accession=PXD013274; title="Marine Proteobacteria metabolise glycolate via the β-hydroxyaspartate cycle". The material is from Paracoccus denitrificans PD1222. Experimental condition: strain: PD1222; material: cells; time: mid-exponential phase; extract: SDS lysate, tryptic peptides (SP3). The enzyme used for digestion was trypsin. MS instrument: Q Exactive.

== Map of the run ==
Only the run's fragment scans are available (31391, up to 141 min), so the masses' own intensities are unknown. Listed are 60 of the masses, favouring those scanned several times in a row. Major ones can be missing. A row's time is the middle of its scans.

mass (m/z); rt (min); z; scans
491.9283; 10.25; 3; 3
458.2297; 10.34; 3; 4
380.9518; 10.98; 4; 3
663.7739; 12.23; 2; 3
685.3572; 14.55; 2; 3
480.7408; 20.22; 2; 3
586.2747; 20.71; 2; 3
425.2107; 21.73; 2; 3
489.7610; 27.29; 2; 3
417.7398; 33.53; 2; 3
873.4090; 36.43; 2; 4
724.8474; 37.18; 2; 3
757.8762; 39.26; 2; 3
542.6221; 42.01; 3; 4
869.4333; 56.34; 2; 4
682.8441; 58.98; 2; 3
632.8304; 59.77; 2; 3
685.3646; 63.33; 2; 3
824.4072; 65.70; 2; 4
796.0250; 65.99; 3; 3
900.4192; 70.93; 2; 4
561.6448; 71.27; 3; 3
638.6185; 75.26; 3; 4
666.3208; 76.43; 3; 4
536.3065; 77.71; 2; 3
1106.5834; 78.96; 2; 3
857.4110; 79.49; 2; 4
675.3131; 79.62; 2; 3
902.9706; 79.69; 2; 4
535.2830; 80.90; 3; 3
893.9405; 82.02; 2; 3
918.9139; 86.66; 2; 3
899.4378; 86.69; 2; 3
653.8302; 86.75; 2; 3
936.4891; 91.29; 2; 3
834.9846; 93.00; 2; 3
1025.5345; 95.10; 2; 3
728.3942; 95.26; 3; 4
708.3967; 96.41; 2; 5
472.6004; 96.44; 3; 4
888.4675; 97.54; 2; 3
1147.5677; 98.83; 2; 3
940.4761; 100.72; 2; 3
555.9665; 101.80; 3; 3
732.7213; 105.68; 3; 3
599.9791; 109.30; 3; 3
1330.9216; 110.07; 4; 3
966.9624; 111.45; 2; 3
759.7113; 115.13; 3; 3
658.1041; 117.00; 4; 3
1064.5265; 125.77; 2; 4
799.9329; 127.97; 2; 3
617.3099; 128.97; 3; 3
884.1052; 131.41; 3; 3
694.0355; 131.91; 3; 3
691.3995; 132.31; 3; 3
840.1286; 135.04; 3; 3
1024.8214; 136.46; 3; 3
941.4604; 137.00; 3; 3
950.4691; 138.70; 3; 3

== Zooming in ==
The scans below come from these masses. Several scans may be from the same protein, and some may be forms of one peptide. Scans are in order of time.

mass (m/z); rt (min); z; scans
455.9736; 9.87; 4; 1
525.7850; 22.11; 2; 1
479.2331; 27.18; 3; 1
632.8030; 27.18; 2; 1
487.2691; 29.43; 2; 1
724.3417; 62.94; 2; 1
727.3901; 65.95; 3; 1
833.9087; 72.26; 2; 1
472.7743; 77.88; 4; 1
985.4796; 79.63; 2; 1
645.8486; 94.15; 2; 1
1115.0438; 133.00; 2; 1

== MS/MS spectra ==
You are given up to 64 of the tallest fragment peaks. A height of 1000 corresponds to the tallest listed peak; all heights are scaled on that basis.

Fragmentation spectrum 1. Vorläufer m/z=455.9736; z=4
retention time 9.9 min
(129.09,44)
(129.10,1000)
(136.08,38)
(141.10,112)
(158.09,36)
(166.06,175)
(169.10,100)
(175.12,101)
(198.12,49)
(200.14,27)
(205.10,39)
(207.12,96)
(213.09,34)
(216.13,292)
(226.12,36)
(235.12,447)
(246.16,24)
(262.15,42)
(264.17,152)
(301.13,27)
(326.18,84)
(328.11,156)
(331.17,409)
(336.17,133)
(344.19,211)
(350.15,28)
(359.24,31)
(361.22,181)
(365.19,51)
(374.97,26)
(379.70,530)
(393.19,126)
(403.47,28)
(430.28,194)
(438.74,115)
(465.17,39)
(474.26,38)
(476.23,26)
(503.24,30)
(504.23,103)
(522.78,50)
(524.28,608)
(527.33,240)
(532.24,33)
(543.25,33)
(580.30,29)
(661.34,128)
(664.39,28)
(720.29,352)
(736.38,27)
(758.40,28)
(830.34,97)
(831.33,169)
Proposed peptide: SKQPSAHPDDPHYVSR
Confidence: confident
From: VIT family protein (Pden_1253, A1B1G4)
Fragment assignments: y(4) (524.28); y(6)(2+) (379.70); y(5)(2+) (331.17); b(2) (216.13); b(3) (344.19); y(3) (361.22); internal PDD (328.11); y(5) (661.34); internal PSAH (393.19); y(1) (175.12); b(3)-18 (326.18); b(2)-18 (198.12); y(2) (262.15); internal HPDD (465.17); immonium Y (136.08); y(1)-17 (158.09); y(9)(2+) (543.25); b(10)(2+) (532.24); internal HPD (350.15); y(6) (758.40); b(7) (736.38)

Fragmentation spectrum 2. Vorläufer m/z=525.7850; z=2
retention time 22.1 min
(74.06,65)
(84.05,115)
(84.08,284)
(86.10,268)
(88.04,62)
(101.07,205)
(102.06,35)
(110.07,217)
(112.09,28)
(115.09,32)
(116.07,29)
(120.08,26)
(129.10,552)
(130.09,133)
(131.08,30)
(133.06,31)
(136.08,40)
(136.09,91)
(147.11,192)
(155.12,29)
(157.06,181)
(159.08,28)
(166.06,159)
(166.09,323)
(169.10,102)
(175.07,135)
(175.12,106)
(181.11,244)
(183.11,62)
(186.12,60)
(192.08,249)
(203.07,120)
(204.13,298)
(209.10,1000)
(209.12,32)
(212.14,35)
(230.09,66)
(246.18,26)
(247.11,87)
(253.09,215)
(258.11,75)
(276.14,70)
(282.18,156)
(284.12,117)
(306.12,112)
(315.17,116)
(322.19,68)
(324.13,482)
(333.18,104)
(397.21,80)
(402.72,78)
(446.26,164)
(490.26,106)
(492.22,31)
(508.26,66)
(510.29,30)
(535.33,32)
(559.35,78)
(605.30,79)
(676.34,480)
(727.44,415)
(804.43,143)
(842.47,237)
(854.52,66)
Proposed peptide: AHDPAILEGK
Confidence: confident
From: Shikimate kinase (aroK, A1B1J3)
Fragment assignments: b(2) (209.10); y(1)-18 (129.10); b(3) (324.13); y(7) (727.44); y(2) (204.13); immonium K-17 (84.08); immonium L/I (86.10); a(2) (181.11); y(8) (842.47); immonium H (110.07); internal HD (253.09); y(1) (147.11); y(4) (446.26); internal PAI (282.18); y(1)-17 (130.09); internal DPA (284.12); y(3)-18 (315.17); immonium E-18 (84.05); b(3)-18 (306.12); y(9)(2+) (490.26); y(3) (333.18); internal PA (169.10); internal DPAI (397.21); b(6) (605.30); y(5) (559.35); immonium D (88.04); y(2)-18 (186.12); immonium E (102.06); b(5) (492.22)

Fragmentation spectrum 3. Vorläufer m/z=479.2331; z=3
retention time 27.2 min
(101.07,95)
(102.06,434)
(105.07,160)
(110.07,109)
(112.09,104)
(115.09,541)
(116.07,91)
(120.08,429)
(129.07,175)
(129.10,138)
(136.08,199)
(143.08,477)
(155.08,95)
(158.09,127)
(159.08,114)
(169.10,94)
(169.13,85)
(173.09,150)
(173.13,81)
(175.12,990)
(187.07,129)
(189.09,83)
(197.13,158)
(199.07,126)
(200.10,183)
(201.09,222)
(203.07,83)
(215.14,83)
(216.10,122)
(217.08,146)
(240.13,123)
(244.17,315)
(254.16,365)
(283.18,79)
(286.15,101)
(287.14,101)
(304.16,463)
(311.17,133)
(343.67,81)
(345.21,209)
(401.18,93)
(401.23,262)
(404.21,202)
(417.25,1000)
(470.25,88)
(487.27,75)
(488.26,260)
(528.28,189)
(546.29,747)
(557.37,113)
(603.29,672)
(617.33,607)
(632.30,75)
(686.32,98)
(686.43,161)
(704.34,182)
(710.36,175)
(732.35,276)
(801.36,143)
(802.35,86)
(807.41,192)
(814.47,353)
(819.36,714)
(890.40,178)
Proposed peptide: RPFSDTDAEIER
Confidence: confident
From: Shikimate kinase (aroK, A1B1J3)
Fragment assignments: y(3) (417.25); y(1) (175.12); y(4) (546.29); b(7) (819.36); b(5) (603.29); y(5) (617.33); y(2) (304.16); immonium E (102.06); immonium F (120.08); b(2) (254.16); y(6) (732.35); b(3) (401.23); b(4) (488.26); internal AE (201.09); y(4)-18 (528.28); b(6) (704.34); b(8) (890.40); internal AE-28 (173.09); internal DT (217.08); b(7)-18 (801.36); internal DA (187.07); y(1)-17 (158.09); internal DT-18 (199.07); internal DA-28 (159.08); immonium R-17 (112.09); y(2)-17 (287.14); y(2)-18 (286.15); b(6)-18 (686.32); b(7)-18(2+) (401.18); b(4)-18 (470.25); internal DT-28 (189.09); internal SD (203.07); b(6)-18(2+) (343.67)
Further peaks fit a co-eluting peptide: AAGAELVTPK (2+, m/z 478.77): b(2) (143.08); b(3) (200.10); y(2) (244.17); y(3) (345.21); y(5) (557.37); y(8) (814.47)

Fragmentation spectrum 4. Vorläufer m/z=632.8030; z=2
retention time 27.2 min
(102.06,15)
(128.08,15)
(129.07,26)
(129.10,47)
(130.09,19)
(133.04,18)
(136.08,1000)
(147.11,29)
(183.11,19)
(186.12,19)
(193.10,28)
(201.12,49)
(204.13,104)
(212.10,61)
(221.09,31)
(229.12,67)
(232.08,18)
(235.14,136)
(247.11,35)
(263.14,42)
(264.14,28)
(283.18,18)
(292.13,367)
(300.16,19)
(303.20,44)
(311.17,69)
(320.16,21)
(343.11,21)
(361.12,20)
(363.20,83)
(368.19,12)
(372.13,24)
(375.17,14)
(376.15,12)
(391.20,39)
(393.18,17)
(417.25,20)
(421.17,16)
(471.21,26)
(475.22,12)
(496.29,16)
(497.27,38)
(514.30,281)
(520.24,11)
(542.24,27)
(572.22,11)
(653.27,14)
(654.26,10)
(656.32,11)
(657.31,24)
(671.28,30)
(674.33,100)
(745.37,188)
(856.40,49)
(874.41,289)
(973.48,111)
Proposed peptide: AGYVEAC(cam)PNVGK
Confidence: confident
From: Substrate-binding region of ABC-type glycine betaine transport system (Pden_1899, A1B3A0)
Fragment assignments: immonium Y (136.08); b(3) (292.13); y(8) (874.41); y(5) (514.30); y(7) (745.37); internal YV-28 (235.14); y(9) (973.48); y(2) (204.13); y(6) (674.33); a(4) (363.20); internal PNV (311.17); internal VE (229.12); internal PN (212.10); y(8)-18 (856.40); internal VE-28 (201.12); y(1)-18 (129.10); y(3) (303.20); internal YV (263.14); b(4) (391.20); y(5)-17 (497.27); internal GY (221.09); y(1) (147.11); internal GY-28 (193.10); a(3) (264.14); b(2) (129.07); internal C(cam)PNV (471.21); y(6)-17 (657.31); internal C(cam)PN (372.13); internal GYV (320.16); internal EAC(cam)-18 (343.11); internal EAC(cam) (361.12); internal VEA (300.16); y(1)-17 (130.09); y(2)-18 (186.12); internal AC(cam) (232.08); immonium C(cam) (133.04); immonium E (102.06); internal PNVG (368.19); b(5) (520.24)

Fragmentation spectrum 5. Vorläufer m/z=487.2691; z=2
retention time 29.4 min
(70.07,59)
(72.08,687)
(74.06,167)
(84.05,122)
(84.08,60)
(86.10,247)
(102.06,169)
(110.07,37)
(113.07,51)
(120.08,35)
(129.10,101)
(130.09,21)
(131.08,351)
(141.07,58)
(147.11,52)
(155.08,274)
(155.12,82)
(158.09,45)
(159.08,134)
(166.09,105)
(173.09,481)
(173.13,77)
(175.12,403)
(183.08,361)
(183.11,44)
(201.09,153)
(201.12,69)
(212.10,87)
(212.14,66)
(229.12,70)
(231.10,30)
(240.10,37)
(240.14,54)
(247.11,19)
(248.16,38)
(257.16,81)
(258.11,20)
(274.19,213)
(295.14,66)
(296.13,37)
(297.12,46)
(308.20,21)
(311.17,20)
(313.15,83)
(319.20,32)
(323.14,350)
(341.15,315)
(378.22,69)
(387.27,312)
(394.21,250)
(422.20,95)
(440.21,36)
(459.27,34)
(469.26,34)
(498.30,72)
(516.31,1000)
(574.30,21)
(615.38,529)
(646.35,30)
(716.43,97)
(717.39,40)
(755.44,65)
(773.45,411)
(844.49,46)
Proposed peptide: EAGTVEIVR
Confidence: confident
From: Substrate-binding region of ABC-type glycine betaine transport system (Pden_1899, A1B3A0)
Fragment assignments: y(4) (516.31); immonium V (72.08); y(5) (615.38); a(2) (173.09); y(7) (773.45); y(1) (175.12); b(2)-18 (183.08); internal GT-28 (131.08); b(4)-18 (341.15); y(3) (387.27); immonium L/I (86.10); y(2) (274.19); a(1) (102.06); immonium T (74.06); b(2) (201.09); internal GT (159.08); immonium E-18 (84.05); y(6) (716.43); y(2)-17 (257.16); internal TV-28 (173.13); y(4)-18 (498.30); internal VE (229.12); y(7)-18(2+) (378.22); internal TV (201.12); y(7)-18 (755.44); internal GT-18 (141.07); y(8) (844.49); y(1)-17 (158.09); internal TV-18 (183.11); b(3)-18 (240.10); b(5)-18 (440.21); y(5)(2+) (308.20); b(3) (258.11)

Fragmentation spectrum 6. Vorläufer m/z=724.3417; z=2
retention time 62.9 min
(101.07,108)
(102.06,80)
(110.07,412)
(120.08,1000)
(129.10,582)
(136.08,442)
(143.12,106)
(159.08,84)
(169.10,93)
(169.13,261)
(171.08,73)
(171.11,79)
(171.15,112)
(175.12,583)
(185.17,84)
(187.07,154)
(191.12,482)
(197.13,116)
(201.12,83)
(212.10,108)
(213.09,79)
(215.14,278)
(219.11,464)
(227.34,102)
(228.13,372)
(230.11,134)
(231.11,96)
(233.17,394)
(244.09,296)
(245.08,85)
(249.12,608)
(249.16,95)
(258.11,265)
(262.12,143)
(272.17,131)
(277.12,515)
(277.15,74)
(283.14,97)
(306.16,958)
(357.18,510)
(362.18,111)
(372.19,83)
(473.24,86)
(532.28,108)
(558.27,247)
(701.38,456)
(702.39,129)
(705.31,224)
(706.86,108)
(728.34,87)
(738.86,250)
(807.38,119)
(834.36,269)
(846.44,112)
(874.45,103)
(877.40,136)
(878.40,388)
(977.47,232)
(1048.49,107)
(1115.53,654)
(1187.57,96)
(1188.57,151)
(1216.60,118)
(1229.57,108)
Proposed peptide: AFNPALEHFDMR
Confidence: confident
From: Uncharacterized 15.0 kDa protein in nqo9-nqo10 intergenic region (P29912)
Fragment assignments: immonium F (120.08); y(2) (306.16); y(9) (1115.53); y(1) (175.12); a(2) (191.12); b(2) (219.11); immonium H (110.07); y(6) (834.36); y(9)(2+) (558.27); y(5) (705.31); y(10) (1229.57); internal NPA (283.14); immonium E (102.06)

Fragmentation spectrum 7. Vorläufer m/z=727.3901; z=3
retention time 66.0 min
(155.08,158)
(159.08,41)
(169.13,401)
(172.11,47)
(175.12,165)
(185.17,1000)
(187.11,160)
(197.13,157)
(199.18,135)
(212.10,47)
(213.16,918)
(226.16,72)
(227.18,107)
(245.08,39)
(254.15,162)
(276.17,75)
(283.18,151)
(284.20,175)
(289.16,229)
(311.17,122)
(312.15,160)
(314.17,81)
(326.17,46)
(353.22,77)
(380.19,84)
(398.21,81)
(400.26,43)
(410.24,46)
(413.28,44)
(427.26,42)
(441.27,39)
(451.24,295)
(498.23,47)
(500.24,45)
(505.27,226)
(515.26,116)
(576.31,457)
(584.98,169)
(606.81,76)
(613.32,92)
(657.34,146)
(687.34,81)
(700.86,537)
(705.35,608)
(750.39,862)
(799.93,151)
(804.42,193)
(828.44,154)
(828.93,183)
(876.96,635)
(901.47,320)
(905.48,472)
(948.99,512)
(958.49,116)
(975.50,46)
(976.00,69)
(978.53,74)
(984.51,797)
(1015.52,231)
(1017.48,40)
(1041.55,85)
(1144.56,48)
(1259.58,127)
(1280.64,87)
Proposed peptide: VLASGPGVVSTGGGAWLRPENR
Confidence: confident
From: Shikimate kinase (aroK, A1B1J3)
Fragment assignments: a(2) (185.17); b(2) (213.16); y(14)(2+) (750.39); y(20)(2+) (984.51); y(17)(2+) (876.96); y(13)(2+) (700.86); y(19)(2+) (948.99); y(18)(2+) (905.48); y(2) (289.16); y(16)(2+) iso1 (828.93); b(3) (284.20); y(1) (175.12); internal PGV (254.15); internal VS (187.11); internal GP (155.08); y(16)(2+) (828.44); y(15)(2+) (799.93); y(12)(2+) (657.34); internal GPGV (311.17); y(4) (515.26); y(8) (1041.55); b(4)-18 (353.22); y(11)(2+) (606.81); y(20)-17(2+) (976.00); y(4)-17 (498.23); internal GPG (212.10); b(5)-18 (410.24); y(20)-18(2+) (975.50); internal AS (159.08)

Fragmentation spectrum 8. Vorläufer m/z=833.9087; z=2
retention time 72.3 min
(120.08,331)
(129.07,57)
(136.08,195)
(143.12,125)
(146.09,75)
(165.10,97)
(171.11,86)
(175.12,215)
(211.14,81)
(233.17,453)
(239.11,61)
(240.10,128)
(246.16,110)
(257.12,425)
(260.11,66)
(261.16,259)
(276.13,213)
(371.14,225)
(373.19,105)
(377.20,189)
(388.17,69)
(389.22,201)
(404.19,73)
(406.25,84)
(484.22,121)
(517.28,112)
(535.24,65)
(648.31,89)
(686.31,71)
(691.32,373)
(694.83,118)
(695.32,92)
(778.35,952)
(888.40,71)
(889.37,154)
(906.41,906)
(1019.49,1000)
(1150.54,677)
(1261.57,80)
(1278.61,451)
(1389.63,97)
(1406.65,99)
Proposed peptide: LFQQMLQSGQEMAR
Confidence: confident
From: Uncharacterized 15.0 kDa protein in nqo9-nqo10 intergenic region (P29912)
Fragment assignments: y(9) (1019.49); y(7) (778.35); y(8) (906.41); y(10) (1150.54); a(2) (233.17); y(11) (1278.61); internal QQ (257.12); y(6) (691.32); immonium F (120.08); b(2) (261.16); y(1) (175.12); internal FQ (276.13); b(3) (389.22); y(3) (377.20); y(12)-18(2+) (694.83); b(4) (517.28); y(2) (246.16); internal QML (373.19); y(12) (1406.65); y(12)-17 (1389.63); y(12)-17(2+) (695.32); b(5) (648.31); y(11)-17 (1261.57); internal FQQ (404.19); y(8)-18 (888.40); internal QQM (388.17); internal QM (260.11); internal FQQM (535.24)

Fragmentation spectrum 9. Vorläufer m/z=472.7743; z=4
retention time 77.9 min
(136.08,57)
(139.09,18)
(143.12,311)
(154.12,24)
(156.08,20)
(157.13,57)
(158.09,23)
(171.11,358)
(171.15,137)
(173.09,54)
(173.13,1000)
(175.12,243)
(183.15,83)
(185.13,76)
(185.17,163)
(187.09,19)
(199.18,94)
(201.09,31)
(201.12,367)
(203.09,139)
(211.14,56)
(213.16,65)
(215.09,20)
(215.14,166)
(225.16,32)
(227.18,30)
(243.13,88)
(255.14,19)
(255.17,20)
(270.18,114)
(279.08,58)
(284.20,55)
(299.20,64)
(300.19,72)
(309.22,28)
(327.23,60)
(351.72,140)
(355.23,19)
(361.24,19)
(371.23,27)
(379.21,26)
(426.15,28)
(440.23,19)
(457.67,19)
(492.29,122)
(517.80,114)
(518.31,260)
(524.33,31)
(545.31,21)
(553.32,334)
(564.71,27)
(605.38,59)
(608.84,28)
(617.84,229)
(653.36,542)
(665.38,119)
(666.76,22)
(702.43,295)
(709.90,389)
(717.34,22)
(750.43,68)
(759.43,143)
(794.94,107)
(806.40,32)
Proposed peptide: SIVAVLAEAGARPEHLVR
Confidence: confident
From: Endoribonuclease L-PSP (Pden_5093, A1BCA9)
Fragment assignments: a(2) (173.13); y(12)(2+) (653.36); y(13)(2+) (709.90); b(2) (201.12); internal VA (171.11); y(10)(2+) (553.32); internal VA-28 (143.12); y(1) (175.12); y(11)(2+) (617.84); internal IV-28 (185.17); y(14)(2+) (759.43); internal VAV (270.18); y(9)(2+) (517.80); y(15)(2+) (794.94); internal LA (185.13); b(3) (300.19); y(6) (750.43); internal IV (213.16); internal LA-28 (157.13); internal IVA (284.20); internal AE-28 (173.09); internal AE (201.09); y(4) (524.33); y(11)-18(2+) (608.84); b(4) (371.23); y(1)-17 (158.09); internal AVLA (355.23)

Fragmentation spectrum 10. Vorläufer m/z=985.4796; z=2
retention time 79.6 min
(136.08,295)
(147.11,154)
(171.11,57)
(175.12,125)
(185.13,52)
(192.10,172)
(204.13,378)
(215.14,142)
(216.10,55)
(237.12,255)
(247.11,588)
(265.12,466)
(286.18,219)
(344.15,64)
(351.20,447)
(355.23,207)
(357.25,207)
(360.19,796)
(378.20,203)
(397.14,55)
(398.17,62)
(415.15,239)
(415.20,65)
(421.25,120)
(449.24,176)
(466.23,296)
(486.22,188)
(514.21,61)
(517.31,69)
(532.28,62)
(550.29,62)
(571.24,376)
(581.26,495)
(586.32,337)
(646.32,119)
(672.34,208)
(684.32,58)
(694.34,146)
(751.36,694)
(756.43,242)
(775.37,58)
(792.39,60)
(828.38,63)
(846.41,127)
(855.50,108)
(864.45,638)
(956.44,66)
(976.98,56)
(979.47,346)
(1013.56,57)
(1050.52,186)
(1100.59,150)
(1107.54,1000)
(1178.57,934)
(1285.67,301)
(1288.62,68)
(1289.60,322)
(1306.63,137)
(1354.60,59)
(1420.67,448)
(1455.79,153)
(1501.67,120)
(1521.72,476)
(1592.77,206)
Proposed peptide: YTLATNQAGADLGIDDFGK
Confidence: confident
From: Substrate-binding region of ABC-type glycine betaine transport system (Pden_1899, A1B3A0)
Fragment assignments: y(11) (1107.54); y(12) (1178.57); b(3)-18 (360.19); y(7) (751.36); y(8) (864.45); b(2)-18 (247.11); y(5) (581.26); y(15) (1521.72); b(2) (265.12); y(14) (1420.67); y(3) (351.20); y(2) (204.13); y(9) (979.47); y(13)-17 (1289.60); y(4) (466.23); immonium Y (136.08); a(2) (237.12); internal TLA (286.18); y(16) (1592.77); b(3) (378.20); y(10) (1050.52); b(4) (449.24); y(1) (147.11); y(6) (694.34); internal TL (215.14); y(13) (1306.63); b(8)-17 (846.41); a(4) (421.25); b(6)-18 (646.32); y(13)-18 (1288.62); internal ATNQ (415.20); b(5) (550.29); b(5)-18 (532.28); b(7) (792.39); b(7)-17 (775.37); internal LG (171.11); precursor-17(2+) (976.98); internal TN (216.10); internal LA (185.13)

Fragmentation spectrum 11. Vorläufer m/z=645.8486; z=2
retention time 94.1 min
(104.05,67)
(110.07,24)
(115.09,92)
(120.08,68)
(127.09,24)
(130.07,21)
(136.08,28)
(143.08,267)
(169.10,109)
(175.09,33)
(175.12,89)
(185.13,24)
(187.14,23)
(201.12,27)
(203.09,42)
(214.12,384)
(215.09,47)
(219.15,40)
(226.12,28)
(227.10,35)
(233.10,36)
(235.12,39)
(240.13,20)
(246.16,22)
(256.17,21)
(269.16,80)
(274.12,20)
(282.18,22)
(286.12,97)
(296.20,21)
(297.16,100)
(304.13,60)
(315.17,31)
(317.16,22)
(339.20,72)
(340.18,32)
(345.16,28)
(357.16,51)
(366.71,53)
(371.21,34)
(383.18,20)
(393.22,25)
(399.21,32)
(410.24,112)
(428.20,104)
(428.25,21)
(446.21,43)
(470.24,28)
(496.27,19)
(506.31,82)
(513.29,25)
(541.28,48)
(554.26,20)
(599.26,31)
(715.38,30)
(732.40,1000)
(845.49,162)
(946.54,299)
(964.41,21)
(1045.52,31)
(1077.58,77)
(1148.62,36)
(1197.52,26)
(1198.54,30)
Proposed peptide: AAAMTIPEIFAR
Confidence: confident
From: Shikimate kinase (aroK, A1B1J3)
Fragment assignments: y(6) (732.40); b(3) (214.12); y(8) (946.54); b(2) (143.08); y(7) (845.49); b(5)-18 (428.20); internal AMT-18 (286.12); a(2) (115.09); y(1) (175.12); y(4) (506.31); y(9) (1077.58); immonium F (120.08); immonium M (104.05); internal AMT (304.13); y(6)(2+) (366.71); b(6)-18 (541.28); internal MT-18 (215.09); b(5) (446.21); internal AM (203.09); y(10) (1148.62); internal MT (233.10); internal PE (227.10); internal AM-28 (175.09); internal IPE (340.18); y(6)-17 (715.38); b(4) (345.16); y(3) (393.22); a(4) (317.16); y(2) (246.16); internal AAM (274.12)

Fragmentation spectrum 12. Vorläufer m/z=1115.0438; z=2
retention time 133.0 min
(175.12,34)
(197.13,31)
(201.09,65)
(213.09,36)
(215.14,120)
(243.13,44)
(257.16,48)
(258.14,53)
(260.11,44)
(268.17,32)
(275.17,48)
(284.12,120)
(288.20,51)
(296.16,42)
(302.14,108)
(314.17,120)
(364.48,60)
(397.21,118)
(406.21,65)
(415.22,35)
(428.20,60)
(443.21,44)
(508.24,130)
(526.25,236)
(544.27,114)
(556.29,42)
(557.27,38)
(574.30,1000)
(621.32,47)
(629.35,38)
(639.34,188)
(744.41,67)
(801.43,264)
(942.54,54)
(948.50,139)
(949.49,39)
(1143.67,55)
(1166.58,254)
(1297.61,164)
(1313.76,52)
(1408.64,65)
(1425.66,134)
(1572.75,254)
Proposed peptide: EIAETIFQMSMFGGLPAMQK
Confidence: confident
From: Uncharacterized 15.0 kDa protein in nqo9-nqo10 intergenic region (P29912)
Fragment assignments: y(5) (574.30); y(8) (801.43); y(14) (1572.75); y(11) (1166.58); b(5)-18 (526.25); b(6)-18 (639.34); y(12) (1297.61); y(9) (948.50); y(13) (1425.66); internal AET-18 (284.12); b(3) (314.17); a(2) (215.14); b(5) (544.27); internal AET (302.14); y(7) (744.41); internal AE (201.09); y(3) (406.21); y(13)-17 (1408.64); internal PAMQ (428.20); y(2)-17 (258.14); y(2) (275.17); y(2)-18 (257.16); b(4) (443.21); b(2) (243.13); internal QM (260.11); b(3)-18 (296.16); y(5)-17 (557.27); a(4) (415.22); internal GLP (268.17)

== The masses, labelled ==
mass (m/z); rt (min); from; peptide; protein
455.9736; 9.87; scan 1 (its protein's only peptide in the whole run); SKQPSAHPDDPHYVSR; VIT family protein (A1B1G4) (rests on one peptide)
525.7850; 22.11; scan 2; AHDPAILEGK; aroK
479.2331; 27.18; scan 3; RPFSDTDAEIER; aroK
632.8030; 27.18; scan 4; AGYVEAC(cam)PNVGK; Substrate-binding region of ABC-type glycine betaine transport system (A1B3A0)
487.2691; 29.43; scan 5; EAGTVEIVR; Substrate-binding region of ABC-type glycine betaine transport system (A1B3A0)
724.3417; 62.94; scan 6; AFNPALEHFDMR; Uncharacterized 15.0 kDa protein in nqo9-nqo10 intergenic region (P29912)
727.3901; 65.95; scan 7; VLASGPGVVSTGGGAWLRPENR; aroK
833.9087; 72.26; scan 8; LFQQMLQSGQEMAR; Uncharacterized 15.0 kDa protein in nqo9-nqo10 intergenic region (P29912)
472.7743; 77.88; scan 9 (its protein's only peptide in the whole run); SIVAVLAEAGARPEHLVR; Endoribonuclease L-PSP (A1BCA9) (rests on one peptide)
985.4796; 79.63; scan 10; YTLATNQAGADLGIDDFGK; Substrate-binding region of ABC-type glycine betaine transport system (A1B3A0)
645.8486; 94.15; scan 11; AAAMTIPEIFAR; aroK
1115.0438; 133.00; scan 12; EIAETIFQMSMFGGLPAMQK; Uncharacterized 15.0 kDa protein in nqo9-nqo10 intergenic region (P29912)

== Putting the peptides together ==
- Scans 2, 3, 7 and 11: 4 peptides of Shikimate kinase (aroK, A1B1J3). These scans cover residues 28-51, 68-89 and 169-178 of its 178 residues.
- Scans 4, 5 and 10: 3 peptides of Substrate-binding region of ABC-type glycine betaine transport system (Pden_1899, A1B3A0). These scans cover residues 102-110, 118-136 and 240-251 of its 317 residues.
- Scans 6, 8 and 12: 3 peptides of Uncharacterized 15.0 kDa protein in nqo9-nqo10 intergenic region (P29912). These scans cover residues 8-33 and 100-119 of its 134 residues.